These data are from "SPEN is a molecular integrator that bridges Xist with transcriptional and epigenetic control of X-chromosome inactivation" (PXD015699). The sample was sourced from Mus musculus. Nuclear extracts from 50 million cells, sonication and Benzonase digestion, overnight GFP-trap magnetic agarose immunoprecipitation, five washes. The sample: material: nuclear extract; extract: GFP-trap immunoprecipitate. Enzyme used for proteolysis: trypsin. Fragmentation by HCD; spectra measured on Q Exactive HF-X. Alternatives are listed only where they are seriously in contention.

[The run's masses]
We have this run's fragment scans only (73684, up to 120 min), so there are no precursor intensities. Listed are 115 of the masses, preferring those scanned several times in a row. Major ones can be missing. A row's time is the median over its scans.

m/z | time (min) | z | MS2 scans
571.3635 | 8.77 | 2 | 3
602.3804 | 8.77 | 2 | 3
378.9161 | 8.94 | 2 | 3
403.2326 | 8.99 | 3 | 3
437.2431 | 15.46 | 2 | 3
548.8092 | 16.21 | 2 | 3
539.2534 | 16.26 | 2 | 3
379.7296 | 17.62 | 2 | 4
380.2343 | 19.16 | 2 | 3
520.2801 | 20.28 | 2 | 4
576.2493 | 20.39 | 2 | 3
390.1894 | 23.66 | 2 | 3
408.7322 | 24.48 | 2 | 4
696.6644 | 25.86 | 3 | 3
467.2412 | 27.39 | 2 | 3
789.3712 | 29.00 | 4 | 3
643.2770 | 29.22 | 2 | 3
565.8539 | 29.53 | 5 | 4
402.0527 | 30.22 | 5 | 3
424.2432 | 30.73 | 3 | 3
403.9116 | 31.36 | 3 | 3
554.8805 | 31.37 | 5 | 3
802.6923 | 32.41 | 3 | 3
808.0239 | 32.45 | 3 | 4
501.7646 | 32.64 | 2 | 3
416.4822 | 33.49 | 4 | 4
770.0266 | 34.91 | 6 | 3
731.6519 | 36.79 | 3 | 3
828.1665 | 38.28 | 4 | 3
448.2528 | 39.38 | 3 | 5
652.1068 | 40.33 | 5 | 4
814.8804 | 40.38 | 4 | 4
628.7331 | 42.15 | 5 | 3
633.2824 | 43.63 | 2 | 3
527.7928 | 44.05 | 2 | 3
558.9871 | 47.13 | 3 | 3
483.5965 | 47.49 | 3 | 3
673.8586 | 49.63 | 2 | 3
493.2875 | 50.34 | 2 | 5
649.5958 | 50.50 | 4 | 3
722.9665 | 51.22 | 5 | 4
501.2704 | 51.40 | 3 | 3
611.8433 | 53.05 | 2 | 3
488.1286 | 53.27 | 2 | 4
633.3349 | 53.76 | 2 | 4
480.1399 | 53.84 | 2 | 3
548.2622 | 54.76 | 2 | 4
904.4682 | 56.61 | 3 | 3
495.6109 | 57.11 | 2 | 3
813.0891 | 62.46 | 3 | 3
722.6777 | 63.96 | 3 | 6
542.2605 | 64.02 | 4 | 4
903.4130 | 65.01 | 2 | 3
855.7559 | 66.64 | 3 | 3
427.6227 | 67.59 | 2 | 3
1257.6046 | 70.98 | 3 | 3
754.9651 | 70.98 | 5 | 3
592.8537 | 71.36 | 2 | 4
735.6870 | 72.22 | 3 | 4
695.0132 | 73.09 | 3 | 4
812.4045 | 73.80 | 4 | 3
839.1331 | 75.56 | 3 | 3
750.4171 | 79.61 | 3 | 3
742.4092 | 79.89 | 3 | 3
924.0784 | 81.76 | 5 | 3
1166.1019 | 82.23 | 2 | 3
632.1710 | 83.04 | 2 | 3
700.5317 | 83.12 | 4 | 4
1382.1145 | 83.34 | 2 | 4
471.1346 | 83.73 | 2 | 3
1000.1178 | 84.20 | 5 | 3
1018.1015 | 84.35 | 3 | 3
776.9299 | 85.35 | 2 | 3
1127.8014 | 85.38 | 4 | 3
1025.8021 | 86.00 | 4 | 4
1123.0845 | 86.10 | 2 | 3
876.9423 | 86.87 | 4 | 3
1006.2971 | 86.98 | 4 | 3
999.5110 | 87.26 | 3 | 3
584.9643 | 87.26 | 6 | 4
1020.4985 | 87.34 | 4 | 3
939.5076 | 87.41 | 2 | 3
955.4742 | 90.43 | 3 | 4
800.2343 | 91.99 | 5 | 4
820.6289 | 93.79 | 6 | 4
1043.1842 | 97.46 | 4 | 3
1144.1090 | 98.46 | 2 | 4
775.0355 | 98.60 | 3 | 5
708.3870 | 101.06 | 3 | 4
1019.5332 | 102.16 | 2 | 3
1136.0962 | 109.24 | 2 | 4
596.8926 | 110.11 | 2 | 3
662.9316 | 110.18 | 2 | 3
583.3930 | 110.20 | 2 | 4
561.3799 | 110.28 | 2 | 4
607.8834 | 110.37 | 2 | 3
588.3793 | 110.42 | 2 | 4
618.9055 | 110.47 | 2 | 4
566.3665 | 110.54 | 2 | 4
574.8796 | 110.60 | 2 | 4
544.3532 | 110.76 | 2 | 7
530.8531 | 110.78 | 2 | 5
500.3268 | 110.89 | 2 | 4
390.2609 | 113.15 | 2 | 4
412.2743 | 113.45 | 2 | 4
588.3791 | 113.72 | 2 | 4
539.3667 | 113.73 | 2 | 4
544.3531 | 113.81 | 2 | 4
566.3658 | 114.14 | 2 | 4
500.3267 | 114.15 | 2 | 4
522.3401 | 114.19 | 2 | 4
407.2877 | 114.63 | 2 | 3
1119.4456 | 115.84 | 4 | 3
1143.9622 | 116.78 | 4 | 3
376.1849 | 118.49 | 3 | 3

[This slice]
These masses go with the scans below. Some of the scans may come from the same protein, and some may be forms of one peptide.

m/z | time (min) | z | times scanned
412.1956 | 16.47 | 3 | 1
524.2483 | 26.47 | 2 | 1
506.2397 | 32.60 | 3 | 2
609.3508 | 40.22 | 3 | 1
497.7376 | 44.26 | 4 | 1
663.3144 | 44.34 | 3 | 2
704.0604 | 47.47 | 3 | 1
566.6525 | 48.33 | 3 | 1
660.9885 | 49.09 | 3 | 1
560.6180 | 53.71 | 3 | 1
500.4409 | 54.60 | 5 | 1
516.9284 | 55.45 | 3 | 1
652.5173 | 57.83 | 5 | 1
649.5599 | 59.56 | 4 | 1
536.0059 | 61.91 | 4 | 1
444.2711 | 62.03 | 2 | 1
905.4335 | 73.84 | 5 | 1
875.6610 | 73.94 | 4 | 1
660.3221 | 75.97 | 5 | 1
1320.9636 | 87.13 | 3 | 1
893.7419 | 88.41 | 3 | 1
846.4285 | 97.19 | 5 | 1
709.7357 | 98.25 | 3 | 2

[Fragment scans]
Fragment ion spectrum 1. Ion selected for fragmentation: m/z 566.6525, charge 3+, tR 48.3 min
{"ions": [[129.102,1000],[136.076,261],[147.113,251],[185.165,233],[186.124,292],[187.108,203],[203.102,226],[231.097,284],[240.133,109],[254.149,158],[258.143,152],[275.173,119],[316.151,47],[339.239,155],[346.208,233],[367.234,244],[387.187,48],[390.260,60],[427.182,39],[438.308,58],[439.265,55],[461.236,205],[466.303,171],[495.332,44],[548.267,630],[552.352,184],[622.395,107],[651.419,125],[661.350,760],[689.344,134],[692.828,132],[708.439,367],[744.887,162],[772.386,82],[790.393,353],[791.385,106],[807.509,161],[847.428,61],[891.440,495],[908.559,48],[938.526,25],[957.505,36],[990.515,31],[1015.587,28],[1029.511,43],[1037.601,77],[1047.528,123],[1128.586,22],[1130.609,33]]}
Top hit: GKPVGLVGVTELSDAQK (0.99)
Fragment ions:
129.10,y1-H2O
147.11,y1
186.12,b2
203.10,internal-TE-CO
231.10,internal-TE
254.15,internal-PVG
258.14,y2-NH3
275.17,y2
316.15,internal-LSD
346.21,y3
367.23,internal-PVGL
387.19,y7-NH3²⁺
439.27,b5
461.24,y4
466.30,internal-PVGLV
548.27,y5
552.35,b6
651.42,b7
661.35,y6
708.44,b8
772.39,y7-H2O
790.39,y7
807.51,b9
891.44,y8
908.56,b10
990.52,y9
1029.51,y10-H2O
1037.60,b11
1047.53,y10
1128.59,y11-H2O

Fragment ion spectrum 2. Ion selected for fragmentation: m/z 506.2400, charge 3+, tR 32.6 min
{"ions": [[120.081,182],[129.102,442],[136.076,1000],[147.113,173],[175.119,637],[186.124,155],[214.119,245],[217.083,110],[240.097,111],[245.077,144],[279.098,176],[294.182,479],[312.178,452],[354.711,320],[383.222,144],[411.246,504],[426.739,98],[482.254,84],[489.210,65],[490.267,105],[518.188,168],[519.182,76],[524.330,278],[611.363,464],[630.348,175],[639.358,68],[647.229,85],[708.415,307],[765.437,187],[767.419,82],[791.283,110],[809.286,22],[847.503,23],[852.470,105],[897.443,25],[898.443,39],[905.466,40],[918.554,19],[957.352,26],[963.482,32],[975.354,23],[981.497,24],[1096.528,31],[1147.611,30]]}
Top hit: QEYDESGPSIVHR (0.99)
Fragment ions:
136.08,imm. Y
175.12,y1
217.08,internal-ES
240.10,b2-H2O
245.08,internal-DE
279.10,internal-YD
312.18,y2
354.71,y6²⁺
383.22,y7²⁺
411.25,y3
426.74,y8²⁺
482.25,y9-H2O²⁺
518.19,b4-H2O
524.33,y4
611.36,y5
647.23,b5-H2O
708.42,y6
765.44,y7
791.28,b7-H2O
852.47,y8

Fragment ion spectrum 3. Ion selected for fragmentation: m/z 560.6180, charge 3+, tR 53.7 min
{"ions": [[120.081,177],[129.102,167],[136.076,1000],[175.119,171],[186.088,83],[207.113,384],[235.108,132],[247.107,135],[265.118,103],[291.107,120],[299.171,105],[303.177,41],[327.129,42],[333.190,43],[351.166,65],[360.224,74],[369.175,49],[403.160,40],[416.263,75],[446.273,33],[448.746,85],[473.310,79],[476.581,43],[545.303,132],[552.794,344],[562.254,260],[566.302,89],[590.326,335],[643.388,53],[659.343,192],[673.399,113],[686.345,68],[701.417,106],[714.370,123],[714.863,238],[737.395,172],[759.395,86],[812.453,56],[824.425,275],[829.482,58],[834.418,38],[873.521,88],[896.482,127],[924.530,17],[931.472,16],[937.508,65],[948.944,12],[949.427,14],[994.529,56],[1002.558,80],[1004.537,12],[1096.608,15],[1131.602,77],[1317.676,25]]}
Top hit: YAQWEESLKEIQR (0.99)
Fragment ions:
136.08,imm. Y
175.12,y1
207.11,a2
235.11,b2
303.18,y2
416.26,y3
545.30,y4
566.30,y9²⁺
659.34,y10²⁺
673.40,y5
714.37,y11-H2O²⁺
714.86,y11-NH3²⁺
873.52,y7
1002.56,y8
1131.60,y9
1317.68,y10

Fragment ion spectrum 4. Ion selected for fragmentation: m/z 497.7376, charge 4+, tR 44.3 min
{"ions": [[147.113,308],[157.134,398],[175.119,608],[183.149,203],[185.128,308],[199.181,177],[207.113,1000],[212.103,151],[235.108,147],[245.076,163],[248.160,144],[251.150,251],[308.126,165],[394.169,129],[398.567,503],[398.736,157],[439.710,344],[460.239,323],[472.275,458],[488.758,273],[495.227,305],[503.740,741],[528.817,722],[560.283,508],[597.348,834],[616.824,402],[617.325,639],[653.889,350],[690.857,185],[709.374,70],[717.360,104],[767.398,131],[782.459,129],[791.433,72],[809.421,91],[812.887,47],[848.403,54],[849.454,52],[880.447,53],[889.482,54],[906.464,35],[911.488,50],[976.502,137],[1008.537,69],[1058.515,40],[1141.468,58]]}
Top hit: SFEDEFGTVSDKERVDK (0.90)
Fragment ions:
147.11,y1
207.11,a2
235.11,b2
488.76,y8²⁺
617.33,y11²⁺
690.86,y12²⁺
812.89,y14²⁺
889.48,y7
976.50,y8

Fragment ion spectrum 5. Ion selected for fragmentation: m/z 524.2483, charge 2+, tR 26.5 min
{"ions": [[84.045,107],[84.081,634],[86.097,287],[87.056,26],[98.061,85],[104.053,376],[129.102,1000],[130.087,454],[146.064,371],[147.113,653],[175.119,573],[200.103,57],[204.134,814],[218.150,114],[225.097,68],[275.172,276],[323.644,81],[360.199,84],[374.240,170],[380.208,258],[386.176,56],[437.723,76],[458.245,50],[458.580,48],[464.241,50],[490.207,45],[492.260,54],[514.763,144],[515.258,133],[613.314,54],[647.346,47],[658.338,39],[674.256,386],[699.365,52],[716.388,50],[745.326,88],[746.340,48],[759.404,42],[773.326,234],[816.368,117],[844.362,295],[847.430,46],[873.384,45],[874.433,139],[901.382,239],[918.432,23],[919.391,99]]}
Top hit: (ac)-MDNRDVAGK (0.99)
Fragment ions:
84.08,imm. K-NH3
87.06,imm. N
104.05,imm. M
129.10,y1-H2O
130.09,y1-NH3
146.06,a1
147.11,y1
204.13,y2
275.17,y3
374.24,y4
380.21,y7²⁺
386.18,internal-DNR
437.72,y8²⁺
674.26,b5
745.33,a6
759.40,y7
773.33,b6
816.37,a7
844.36,b7
873.38,a8
874.43,y8
901.38,b8

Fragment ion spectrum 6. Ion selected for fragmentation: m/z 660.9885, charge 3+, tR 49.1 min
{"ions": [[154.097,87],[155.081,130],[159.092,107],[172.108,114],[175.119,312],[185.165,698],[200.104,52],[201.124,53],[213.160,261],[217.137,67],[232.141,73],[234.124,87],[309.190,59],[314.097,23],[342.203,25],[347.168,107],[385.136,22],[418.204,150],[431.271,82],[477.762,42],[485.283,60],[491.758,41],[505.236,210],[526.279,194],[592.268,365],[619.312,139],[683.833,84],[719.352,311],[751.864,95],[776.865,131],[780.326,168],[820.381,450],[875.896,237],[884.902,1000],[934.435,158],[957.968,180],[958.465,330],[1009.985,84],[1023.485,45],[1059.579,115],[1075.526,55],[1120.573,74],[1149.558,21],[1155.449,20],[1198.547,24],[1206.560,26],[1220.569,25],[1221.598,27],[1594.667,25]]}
Top hit: LVESDAEADTVREVYER (0.99)
Fragment ions:
175.12,y1
185.17,a2
201.12,internal-TV
213.16,b2
342.20,b3
526.28,y8²⁺
619.31,y10²⁺
683.83,y11²⁺
719.35,y12²⁺
776.87,y13²⁺
820.38,y14²⁺
875.90,y15-H2O²⁺
884.90,y15²⁺
934.44,y16²⁺
1149.56,y9-NH3

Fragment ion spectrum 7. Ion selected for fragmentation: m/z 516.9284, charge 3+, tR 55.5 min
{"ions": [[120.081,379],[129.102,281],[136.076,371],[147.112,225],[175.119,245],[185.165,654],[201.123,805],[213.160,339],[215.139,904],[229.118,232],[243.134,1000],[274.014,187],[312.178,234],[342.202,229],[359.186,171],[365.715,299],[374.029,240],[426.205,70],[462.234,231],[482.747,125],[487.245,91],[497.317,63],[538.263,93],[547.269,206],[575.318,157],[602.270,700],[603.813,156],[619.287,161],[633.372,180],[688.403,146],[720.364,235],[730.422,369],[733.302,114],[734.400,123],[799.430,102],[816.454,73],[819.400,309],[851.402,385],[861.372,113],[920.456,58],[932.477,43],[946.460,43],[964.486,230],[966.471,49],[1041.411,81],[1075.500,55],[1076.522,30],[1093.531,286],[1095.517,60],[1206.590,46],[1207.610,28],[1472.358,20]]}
Top hit: RAMQDMQLLWEK (0.99)
Fragment ions:
129.10,y1-H2O
147.11,y1
359.19,b3
462.23,y3
487.25,b4
575.32,y4
602.27,b5
688.40,y5
799.43,y6-NH3
816.45,y6
861.37,b7

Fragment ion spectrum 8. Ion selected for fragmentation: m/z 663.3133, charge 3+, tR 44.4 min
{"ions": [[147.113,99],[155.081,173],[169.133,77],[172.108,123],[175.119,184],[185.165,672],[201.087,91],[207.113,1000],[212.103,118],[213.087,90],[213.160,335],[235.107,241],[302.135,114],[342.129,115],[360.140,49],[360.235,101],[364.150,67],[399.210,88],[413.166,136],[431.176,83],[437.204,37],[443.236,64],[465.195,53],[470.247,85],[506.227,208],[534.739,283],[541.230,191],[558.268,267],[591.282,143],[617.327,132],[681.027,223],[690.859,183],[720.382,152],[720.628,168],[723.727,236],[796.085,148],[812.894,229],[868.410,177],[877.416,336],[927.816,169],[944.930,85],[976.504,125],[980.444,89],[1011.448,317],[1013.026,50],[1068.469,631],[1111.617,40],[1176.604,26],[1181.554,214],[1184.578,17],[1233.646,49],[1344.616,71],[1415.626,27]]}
The same neutral mass as scan 4, at another charge and at about the same time. Shared peaks include that scan's b2, y1, y8, y11²⁺, y12²⁺ and y14²⁺.
Top hit: SFEDEFGTVSDKERVDK (0.90)
Fragment ions:
147.11,y1
207.11,a2
235.11,b2
302.14,internal-VSD
364.15,b3
617.33,y11²⁺
690.86,y12²⁺
812.89,y14²⁺
868.41,y15-H2O²⁺
877.42,y15²⁺
976.50,y8
1233.65,y11

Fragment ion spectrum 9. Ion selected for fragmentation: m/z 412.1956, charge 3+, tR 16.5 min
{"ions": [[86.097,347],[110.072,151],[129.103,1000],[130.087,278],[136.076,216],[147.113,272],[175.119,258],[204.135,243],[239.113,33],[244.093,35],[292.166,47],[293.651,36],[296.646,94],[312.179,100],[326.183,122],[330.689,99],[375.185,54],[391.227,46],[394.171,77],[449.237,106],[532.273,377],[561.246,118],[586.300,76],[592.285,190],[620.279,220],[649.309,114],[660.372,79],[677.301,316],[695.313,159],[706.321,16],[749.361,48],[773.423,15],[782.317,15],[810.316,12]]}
Top hit: LGDAEYHHHR (0.99)
Fragment ions:
86.10,imm. L/I
110.07,imm. H
136.08,imm. Y
175.12,y1
244.09,internal-GDA
293.65,y4²⁺
312.18,y2
375.19,y5²⁺
449.24,y3
561.25,y9²⁺
586.30,y4
749.36,y5

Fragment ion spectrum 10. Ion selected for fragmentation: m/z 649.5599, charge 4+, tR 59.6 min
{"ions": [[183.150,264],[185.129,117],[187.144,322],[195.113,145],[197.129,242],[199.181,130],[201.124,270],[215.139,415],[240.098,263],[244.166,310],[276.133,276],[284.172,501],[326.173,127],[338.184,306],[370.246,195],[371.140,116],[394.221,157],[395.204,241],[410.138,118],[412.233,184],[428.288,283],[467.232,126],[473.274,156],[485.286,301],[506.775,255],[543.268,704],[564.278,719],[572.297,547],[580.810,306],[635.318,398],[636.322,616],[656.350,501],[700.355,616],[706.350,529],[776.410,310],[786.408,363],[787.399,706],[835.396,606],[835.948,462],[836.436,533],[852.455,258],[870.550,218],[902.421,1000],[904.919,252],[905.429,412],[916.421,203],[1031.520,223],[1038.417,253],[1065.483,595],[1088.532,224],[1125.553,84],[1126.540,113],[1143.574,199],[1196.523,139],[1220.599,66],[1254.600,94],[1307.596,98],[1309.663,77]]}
Top hit: KQLKEQQEMQQMYDMIMQHK (0.99)
Fragment ions:
284.17,y2
338.18,b8³⁺
370.25,b3
394.22,y3-H2O
395.20,y3-NH3
410.14,internal-MYD
412.23,y3
467.23,b11³⁺
506.78,b8²⁺
543.27,y4
572.30,b9²⁺
636.32,b10²⁺
656.35,y5
700.36,b11²⁺
787.40,y6
902.42,y7
904.92,b14²⁺
1065.48,y8
1125.55,b9-H2O
1126.54,b9-NH3
1143.57,b9
1196.52,y9
1254.60,b10-NH3

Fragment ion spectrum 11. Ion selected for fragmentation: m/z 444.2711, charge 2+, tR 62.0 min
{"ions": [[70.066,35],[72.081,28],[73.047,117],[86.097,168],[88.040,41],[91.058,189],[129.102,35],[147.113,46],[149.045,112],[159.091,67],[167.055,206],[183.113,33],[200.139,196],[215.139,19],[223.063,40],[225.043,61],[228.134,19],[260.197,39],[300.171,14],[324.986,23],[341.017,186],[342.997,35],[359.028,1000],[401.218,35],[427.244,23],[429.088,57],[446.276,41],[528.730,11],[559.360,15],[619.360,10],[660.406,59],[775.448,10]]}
Top hit: NITLWLK (0.99)
Fragment ions:
86.10,imm. L/I
129.10,y1-H2O
147.11,y1
159.09,imm. W
200.14,a2
228.13,b2
260.20,y2
401.22,internal-TLW
446.28,y3
559.36,y4
660.41,y5

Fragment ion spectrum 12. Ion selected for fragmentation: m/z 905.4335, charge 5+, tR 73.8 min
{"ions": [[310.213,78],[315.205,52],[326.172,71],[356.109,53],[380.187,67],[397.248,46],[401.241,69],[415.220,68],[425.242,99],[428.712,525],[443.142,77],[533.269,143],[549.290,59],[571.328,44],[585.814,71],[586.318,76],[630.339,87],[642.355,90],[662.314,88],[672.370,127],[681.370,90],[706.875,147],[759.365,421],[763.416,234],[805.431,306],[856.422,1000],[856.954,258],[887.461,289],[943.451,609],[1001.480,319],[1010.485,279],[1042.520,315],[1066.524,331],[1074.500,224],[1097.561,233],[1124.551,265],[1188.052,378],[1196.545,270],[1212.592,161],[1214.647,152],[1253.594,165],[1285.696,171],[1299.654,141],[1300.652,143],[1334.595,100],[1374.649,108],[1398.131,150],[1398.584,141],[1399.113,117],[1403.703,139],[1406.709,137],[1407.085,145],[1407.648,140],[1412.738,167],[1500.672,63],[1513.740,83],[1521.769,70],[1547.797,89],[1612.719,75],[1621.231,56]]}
Top hit: QLPVAHRPSVFQSPDDDEEEDYEQWLEIKVSPPEGAETR (0.90)
Fragment ions:
310.21,internal-LPV
315.21,internal-KVS
380.19,y7²⁺
428.71,y8²⁺
443.14,internal-PDDD
533.27,y5
585.81,y11²⁺
586.32,y11²⁺ isotope
642.36,y12²⁺
662.31,y6
672.37,b12-NH3²⁺
706.88,y13²⁺
759.37,y7
763.42,y14²⁺
856.42,y8
943.45,y9
1001.48,b18-NH3²⁺
1042.52,y10
1066.52,y18²⁺
1074.50,b19²⁺
1196.55,b21²⁺
1398.13,b24-NH3²⁺
1412.74,y13

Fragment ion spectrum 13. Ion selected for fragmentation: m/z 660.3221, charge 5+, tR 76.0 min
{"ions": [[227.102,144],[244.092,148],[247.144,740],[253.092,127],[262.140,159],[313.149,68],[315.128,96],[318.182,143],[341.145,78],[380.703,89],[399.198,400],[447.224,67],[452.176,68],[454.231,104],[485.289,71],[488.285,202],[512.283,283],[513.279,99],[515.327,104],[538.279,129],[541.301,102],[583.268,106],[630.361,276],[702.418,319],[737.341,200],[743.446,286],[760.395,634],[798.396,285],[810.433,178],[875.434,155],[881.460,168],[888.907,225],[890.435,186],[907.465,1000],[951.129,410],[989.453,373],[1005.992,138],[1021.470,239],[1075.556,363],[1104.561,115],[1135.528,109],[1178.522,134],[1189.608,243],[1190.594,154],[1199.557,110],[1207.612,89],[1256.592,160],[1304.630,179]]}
Top hit: FVAEGGPELEKVAMEDYKDNPAFTFLHDK (0.99)
Fragment ions:
227.10,internal-PE
244.09,internal-EGG
247.14,b2
253.09,internal-HD
262.14,y2
315.13,internal-AEGG
318.18,b3
341.15,internal-EGGP
380.70,y6²⁺
399.20,y3
447.22,b4
454.23,y7²⁺
512.28,y4
538.28,y9²⁺
760.40,y6
798.40,y13²⁺
890.44,y7-NH3
907.47,y7
951.13,y25³⁺
1021.47,y17²⁺
1075.56,y9
1189.61,y10
1304.63,y11

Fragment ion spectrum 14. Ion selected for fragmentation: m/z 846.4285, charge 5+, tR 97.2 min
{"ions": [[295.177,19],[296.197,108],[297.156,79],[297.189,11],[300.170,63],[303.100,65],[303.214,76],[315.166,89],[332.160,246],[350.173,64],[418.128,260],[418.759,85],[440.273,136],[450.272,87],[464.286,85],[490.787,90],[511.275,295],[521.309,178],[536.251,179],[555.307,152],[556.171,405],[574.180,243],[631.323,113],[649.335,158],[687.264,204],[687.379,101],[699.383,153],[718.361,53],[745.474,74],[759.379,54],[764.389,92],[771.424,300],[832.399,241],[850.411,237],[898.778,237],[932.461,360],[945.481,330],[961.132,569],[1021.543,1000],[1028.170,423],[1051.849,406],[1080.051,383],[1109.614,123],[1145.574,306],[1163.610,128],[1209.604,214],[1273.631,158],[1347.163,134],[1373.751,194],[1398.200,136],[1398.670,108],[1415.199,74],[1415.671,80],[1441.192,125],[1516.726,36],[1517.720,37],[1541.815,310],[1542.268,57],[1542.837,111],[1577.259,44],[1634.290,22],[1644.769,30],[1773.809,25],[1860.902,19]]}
Top hit: YSVWIGGSILASLSTFQQMWISKQEYDESGPSIVHRK (0.90)
Fragment ions:
303.21,y2
315.17,internal-IGGS
332.16,b3-H2O
350.17,b3
418.76,y7²⁺
440.27,y3
490.79,y9²⁺
536.25,b4
555.31,y10²⁺
631.32,b5-H2O
649.34,b5
832.40,b8-H2O
850.41,b8
945.48,b9-H2O
961.13,y24³⁺
1080.05,y18²⁺
1109.61,y10
1145.57,y19²⁺
1209.60,y20²⁺
1273.63,y21²⁺
1347.16,y22²⁺
1441.19,y24²⁺
1516.73,y13
1517.72,y13 isotope

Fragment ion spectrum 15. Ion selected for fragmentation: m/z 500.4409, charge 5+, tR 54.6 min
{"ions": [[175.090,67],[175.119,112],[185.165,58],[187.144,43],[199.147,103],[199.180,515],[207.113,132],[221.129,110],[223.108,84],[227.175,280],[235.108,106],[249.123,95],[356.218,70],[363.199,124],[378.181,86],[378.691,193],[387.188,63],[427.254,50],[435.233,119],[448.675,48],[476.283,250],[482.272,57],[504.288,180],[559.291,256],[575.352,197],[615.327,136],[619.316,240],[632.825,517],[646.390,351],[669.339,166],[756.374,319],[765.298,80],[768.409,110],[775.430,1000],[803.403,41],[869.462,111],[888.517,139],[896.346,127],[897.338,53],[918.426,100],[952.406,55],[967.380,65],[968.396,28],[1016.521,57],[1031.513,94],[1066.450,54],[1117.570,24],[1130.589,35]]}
Top hit: VAMEDYKDNPAFTFLHDKNSR (0.99)
Fragment ions:
175.12,y1
207.11,y5³⁺
378.69,y6²⁺
435.23,y7²⁺
504.29,y4
559.29,y9²⁺
619.32,y5
632.83,y10²⁺
756.37,y6
869.46,y7
952.41,b8
1016.52,y8
1066.45,b9
1117.57,y9
Probable co-eluting peptide: LLEAVLTSR, charge 2, m/z 501.30; its peaks: b2 227.18, b3 356.22, y3 363.20, b4 427.25, y4 476.28, y5 575.35, y6 646.39, y7 775.43, y8 888.52

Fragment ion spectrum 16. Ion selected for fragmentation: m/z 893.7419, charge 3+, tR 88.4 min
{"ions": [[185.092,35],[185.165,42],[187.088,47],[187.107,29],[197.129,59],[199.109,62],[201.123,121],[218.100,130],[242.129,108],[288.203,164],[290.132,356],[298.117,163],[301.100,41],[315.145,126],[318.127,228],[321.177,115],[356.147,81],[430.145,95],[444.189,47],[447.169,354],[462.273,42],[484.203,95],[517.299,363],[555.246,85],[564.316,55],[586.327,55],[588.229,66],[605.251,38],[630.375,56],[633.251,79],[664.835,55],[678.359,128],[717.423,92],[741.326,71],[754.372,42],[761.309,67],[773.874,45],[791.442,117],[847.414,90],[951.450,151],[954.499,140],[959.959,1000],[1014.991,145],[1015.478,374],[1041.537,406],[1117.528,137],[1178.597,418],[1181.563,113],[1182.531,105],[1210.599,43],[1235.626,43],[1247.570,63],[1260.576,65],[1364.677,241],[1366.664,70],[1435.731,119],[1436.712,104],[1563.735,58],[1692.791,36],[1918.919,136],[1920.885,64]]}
Top hit: WMEWQPEEQAWHSYINFELR (0.99)
Fragment ions:
288.20,y2
290.13,a2
315.15,internal-WQ
318.13,b2
356.15,internal-PEE
444.19,internal-EWQ
447.17,b3
484.20,internal-QPEE
564.32,y4
605.25,a4
633.25,b4
678.36,y5
741.33,internal-PEEQAW
761.31,b5
773.87,y12-NH3²⁺
791.44,y6
951.45,y15-NH3²⁺
954.50,y7
959.96,y15²⁺
1014.99,y16-H2O²⁺
1015.48,y16-NH3²⁺
1041.54,y8
1178.60,y9
1181.56,y18²⁺
1364.68,y10
1435.73,y11
1692.79,y13
1918.92,y15

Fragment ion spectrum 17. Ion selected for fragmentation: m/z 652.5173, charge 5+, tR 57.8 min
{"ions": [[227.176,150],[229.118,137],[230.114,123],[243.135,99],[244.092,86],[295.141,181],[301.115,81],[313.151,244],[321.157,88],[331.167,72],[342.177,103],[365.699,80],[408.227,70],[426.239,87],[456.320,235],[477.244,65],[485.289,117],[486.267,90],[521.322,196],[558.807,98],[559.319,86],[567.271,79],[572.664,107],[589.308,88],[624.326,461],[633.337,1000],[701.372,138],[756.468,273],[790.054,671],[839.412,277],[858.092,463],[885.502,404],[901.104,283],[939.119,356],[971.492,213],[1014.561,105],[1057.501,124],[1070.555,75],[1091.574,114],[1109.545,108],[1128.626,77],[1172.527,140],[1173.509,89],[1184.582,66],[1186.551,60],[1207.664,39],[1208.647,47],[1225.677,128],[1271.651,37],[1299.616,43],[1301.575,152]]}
Top hit: GATTIDGAGFGIDRPAELSKEDDEYEAFRK (0.90)
Fragment ions:
229.12,internal-ID
230.11,b3
243.14,internal-EL
301.12,internal-DGAG
313.15,b4-H2O
331.17,b4
426.24,b5-H2O
521.32,y4
633.34,y5-NH3
790.05,y20³⁺
858.09,y22³⁺
939.12,y25³⁺
1057.50,y8
1172.53,y9
1184.58,y20²⁺
1301.58,y10

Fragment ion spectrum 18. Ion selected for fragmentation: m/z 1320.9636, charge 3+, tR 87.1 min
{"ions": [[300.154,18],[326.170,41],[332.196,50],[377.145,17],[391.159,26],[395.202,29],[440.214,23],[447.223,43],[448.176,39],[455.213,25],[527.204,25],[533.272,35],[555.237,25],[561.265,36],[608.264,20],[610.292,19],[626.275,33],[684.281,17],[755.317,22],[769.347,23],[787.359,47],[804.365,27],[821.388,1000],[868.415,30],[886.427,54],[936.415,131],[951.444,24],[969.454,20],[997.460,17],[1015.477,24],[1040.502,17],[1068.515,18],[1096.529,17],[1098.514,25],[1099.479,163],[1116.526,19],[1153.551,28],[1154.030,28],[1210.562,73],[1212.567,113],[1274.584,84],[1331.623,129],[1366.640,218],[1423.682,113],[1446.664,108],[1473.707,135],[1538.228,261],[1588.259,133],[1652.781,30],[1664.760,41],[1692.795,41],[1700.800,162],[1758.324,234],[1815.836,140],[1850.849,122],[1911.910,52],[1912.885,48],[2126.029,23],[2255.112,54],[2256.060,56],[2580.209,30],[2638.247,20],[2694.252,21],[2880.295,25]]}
Top hit: FIADGGPEVETIALQNNRENQAFSFLYDPNSQGYR (0.99)
Fragment ions:
300.15,internal-IAD
326.17,internal-PEV
332.20,b3
395.20,y3
447.22,b4
455.21,internal-PEVE
533.27,a6
561.27,b6
610.29,y5
769.35,b8-H2O
787.36,b8
804.37,y7-NH3
821.39,y7
868.42,b9-H2O
886.43,b9
936.42,y8
997.46,b10-H2O
1015.48,b10
1098.51,b11-H2O
1099.48,y9
1116.53,b11
1210.56,y20²⁺
1212.57,y10
1274.58,y21²⁺
1366.64,y23²⁺
1446.66,y12
1473.71,y25²⁺
1538.23,y26²⁺
1664.76,y14
1700.80,y29²⁺
1850.85,y33²⁺

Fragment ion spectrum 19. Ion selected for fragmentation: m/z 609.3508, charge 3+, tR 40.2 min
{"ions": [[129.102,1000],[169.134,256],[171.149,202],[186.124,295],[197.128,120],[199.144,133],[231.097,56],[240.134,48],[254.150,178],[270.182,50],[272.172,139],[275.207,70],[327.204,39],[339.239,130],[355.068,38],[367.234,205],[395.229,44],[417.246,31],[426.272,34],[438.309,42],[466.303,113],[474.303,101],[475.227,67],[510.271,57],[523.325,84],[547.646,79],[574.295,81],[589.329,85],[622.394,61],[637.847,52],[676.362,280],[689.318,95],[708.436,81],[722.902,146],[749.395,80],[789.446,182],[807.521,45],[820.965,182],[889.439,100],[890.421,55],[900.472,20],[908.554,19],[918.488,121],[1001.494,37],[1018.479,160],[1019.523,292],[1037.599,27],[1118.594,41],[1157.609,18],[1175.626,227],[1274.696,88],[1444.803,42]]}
Compared with scan 1, the neutral mass is about 128.09 Da heavier. The peaks in common include that scan's b2, b8, b10 and b11. Shifted by that mass: scan 1's y1 to 275.21 (y2 here), y3 to 474.30 (y4 here), y4 to 589.33 (y5 here), y5 to 676.36 (y6 here), y6 to 789.45 (y7 here).
Top hit: GKPVGLVGVTELSDAQKK (0.99)
Fragment ions:
129.10,y1-H2O
169.13,internal-PV-CO
186.12,b2
197.13,internal-PV
231.10,internal-TE
254.15,internal-PVG
270.18,internal-VGL
275.21,y2
327.20,internal-GLVG
367.23,internal-PVGL
395.23,y7²⁺
466.30,internal-PVGLV
474.30,y4
510.27,y9²⁺
523.33,internal-PVGLVG
547.65,y16³⁺
589.33,y5
637.85,y12²⁺
676.36,y6
708.44,b8
722.90,y14²⁺
789.45,y7
820.97,y16²⁺
900.47,y8-H2O
908.55,b10
918.49,y8
1037.60,b11
1118.59,y10
1157.61,y11-H2O
1175.63,y11
1274.70,y12
1444.80,y14

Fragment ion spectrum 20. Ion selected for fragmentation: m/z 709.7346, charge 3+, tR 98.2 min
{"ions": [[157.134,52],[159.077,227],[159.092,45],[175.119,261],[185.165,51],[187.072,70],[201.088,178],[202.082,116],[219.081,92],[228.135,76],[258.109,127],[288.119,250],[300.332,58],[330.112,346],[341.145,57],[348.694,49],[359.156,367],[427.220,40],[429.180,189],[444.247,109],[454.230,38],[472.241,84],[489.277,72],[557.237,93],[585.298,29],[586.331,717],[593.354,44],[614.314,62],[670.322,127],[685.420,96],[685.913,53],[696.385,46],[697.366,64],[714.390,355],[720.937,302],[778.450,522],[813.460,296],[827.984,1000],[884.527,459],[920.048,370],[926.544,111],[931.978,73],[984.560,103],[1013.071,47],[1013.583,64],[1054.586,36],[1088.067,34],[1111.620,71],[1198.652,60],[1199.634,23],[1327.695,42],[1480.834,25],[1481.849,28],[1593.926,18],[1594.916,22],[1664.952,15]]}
Top hit: unidentified

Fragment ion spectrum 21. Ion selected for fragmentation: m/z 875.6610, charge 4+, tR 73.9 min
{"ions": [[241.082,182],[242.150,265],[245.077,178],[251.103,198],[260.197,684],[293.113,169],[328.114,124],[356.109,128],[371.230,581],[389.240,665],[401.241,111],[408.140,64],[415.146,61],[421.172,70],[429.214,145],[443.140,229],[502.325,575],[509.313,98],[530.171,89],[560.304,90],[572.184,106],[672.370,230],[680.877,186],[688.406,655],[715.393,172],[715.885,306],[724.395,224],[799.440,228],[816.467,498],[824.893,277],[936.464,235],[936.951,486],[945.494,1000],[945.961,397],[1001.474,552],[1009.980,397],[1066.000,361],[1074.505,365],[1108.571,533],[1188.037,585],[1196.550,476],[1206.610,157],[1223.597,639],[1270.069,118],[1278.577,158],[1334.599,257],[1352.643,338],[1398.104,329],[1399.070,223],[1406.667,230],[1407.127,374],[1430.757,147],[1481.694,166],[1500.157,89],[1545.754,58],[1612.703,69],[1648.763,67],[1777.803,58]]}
Top hit: QLPVAHRPSVFQSPDDDEEEDYEQWLEIK (0.99)
Fragment ions:
242.15,b2
245.08,internal-DE
260.20,y2
293.11,internal-YE
328.11,internal-PDD
371.23,y3-H2O
389.24,y3
408.14,internal-EDY
415.15,internal-SPDD
421.17,internal-YEQ
429.21,internal-WLE
443.14,internal-PDDD
502.33,y4
509.31,b5
572.18,internal-PDDDE
672.37,b12-NH3²⁺
680.88,b12²⁺
688.41,y5
715.39,b13-H2O²⁺
715.89,b13-NH3²⁺
724.40,b13²⁺
799.44,y6-NH3
816.47,y6
936.46,b17-H2O²⁺
936.95,b17-NH3²⁺
945.49,y7
1001.47,b18-NH3²⁺
1009.98,b18²⁺
1066.00,b19-NH3²⁺
1074.51,b19²⁺
1108.57,y8
1188.04,b21-NH3²⁺
1196.55,b21²⁺
1223.60,y9
1352.64,y10
1398.10,b24-NH3²⁺
1430.76,b13-NH3
1481.69,y11

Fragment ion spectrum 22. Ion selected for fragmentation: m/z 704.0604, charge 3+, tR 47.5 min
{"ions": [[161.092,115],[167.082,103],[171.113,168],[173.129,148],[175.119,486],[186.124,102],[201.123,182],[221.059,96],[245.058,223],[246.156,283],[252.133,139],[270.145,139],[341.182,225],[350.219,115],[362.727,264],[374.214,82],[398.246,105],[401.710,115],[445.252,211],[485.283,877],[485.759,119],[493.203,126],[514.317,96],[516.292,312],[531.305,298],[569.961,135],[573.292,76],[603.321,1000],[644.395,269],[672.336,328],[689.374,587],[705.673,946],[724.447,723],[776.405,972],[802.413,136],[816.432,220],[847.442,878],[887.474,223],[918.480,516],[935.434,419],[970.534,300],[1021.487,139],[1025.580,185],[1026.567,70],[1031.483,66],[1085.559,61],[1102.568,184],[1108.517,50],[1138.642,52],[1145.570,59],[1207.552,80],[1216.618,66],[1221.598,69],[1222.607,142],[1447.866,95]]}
Top hit: VAPEEHPVLLTEAPLNPKR (0.90)
Fragment ions:
171.11,b2
175.12,y1
362.73,y6²⁺
398.25,y7²⁺
493.20,internal-PEEH
724.45,y6
847.44,b16-NH3²⁺
970.53,y17²⁺
1025.58,y9
1447.87,y13

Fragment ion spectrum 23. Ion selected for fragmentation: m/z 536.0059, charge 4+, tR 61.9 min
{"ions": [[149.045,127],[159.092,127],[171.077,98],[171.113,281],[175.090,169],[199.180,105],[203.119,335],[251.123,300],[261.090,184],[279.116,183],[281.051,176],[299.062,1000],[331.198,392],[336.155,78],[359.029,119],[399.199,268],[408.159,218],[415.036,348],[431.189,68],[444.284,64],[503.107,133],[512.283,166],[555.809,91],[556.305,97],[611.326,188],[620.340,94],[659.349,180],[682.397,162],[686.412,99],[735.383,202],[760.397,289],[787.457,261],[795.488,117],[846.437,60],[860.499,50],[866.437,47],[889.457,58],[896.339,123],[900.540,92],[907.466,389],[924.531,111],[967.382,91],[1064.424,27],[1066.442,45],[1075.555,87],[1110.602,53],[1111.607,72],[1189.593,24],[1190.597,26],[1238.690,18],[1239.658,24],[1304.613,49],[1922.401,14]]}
Compared with scan 15, this peptide measures about 357.17 Da lighter. Shared peaks include scan 15's b9. Moved by the same mass: scan 15's y6 to 399.20 (y3 here), y7 to 512.28 (y4 here), y8 to 659.35 (y5 here), y9 to 760.40 (y6 here).
Top hit: VAMEDYKDNPAFTFLHDK (0.99)
Fragment ions:
171.11,b2
399.20,y3
431.19,b4
512.28,y4
659.35,y5
760.40,y6
889.46,y7-H2O
907.47,y7
1066.44,b9
1075.56,y9
1189.59,y10
1190.60,y10 isotope
1304.61,y11

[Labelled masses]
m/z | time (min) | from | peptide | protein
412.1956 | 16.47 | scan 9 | LGDAEYHHHR | Jade3
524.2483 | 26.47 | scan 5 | (ac)-MDNRDVAGK | Sugp1
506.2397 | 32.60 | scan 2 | QEYDESGPSIVHR | Actg1 (or a close relative)
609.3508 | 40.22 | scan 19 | GKPVGLVGVTELSDAQKK | Sugp1
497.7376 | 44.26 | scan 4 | SFEDEFGTVSDKERVDK | Crnkl1
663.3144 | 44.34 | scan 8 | SFEDEFGTVSDKERVDK | Crnkl1
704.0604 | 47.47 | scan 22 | VAPEEHPVLLTEAPLNPKR | a variant or close relative of Actg1
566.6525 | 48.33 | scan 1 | GKPVGLVGVTELSDAQK | Sugp1
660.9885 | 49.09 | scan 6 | LVESDAEADTVREVYER | Crnkl1
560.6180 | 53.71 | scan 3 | YAQWEESLKEIQR | Crnkl1
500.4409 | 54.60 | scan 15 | VAMEDYKDNPAFTFLHDKNSR | Sugp1
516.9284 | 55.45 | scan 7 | RAMQDMQLLWEK | Sugp1
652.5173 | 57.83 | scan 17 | GATTIDGAGFGIDRPAELSKEDDEYEAFRK | Sugp1
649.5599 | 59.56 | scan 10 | KQLKEQQEMQQMYDMIMQHK | Sugp1
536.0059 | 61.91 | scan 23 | VAMEDYKDNPAFTFLHDK | Sugp1
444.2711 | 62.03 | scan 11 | NITLWLK | Crnkl1
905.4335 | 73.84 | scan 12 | QLPVAHRPSVFQSPDDDEEEDYEQWLEIKVSPPEGAETR | Sugp1
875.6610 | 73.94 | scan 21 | QLPVAHRPSVFQSPDDDEEEDYEQWLEIK | Sugp1
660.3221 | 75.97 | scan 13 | FVAEGGPELEKVAMEDYKDNPAFTFLHDK | Sugp1
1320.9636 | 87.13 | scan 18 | FIADGGPEVETIALQNNRENQAFSFLYDPNSQGYR | Sugp1
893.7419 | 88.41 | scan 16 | WMEWQPEEQAWHSYINFELR | Crnkl1
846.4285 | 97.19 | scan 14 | YSVWIGGSILASLSTFQQMWISKQEYDESGPSIVHRK | Actg1 (or a close relative)
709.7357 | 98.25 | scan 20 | unknown | -

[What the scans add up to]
- Scans 1, 5, 7, 10, 12, 13, 15, 17, 18, 19, 21 and 23: 12 peptides of SURP and G-patch domain-containing protein 1 (Sugp1, Q8CH02). These scans cover residues 5-13, 147-185, 194-225, 269-303, 424-472 and 593-622 of its 643 residues.
- Scans 2, 14 and 22: 3 peptides of Actin, cytoplasmic 2 (Actg1, P63260) or of its close relatives.
- Scans 3, 4, 6, 8, 11 and 16: 5 peptides of Crooked neck-like protein 1 (Crnkl1, P63154). These scans cover residues 87-99, 114-120, 175-194, 339-355 and 599-615 of its 690 residues.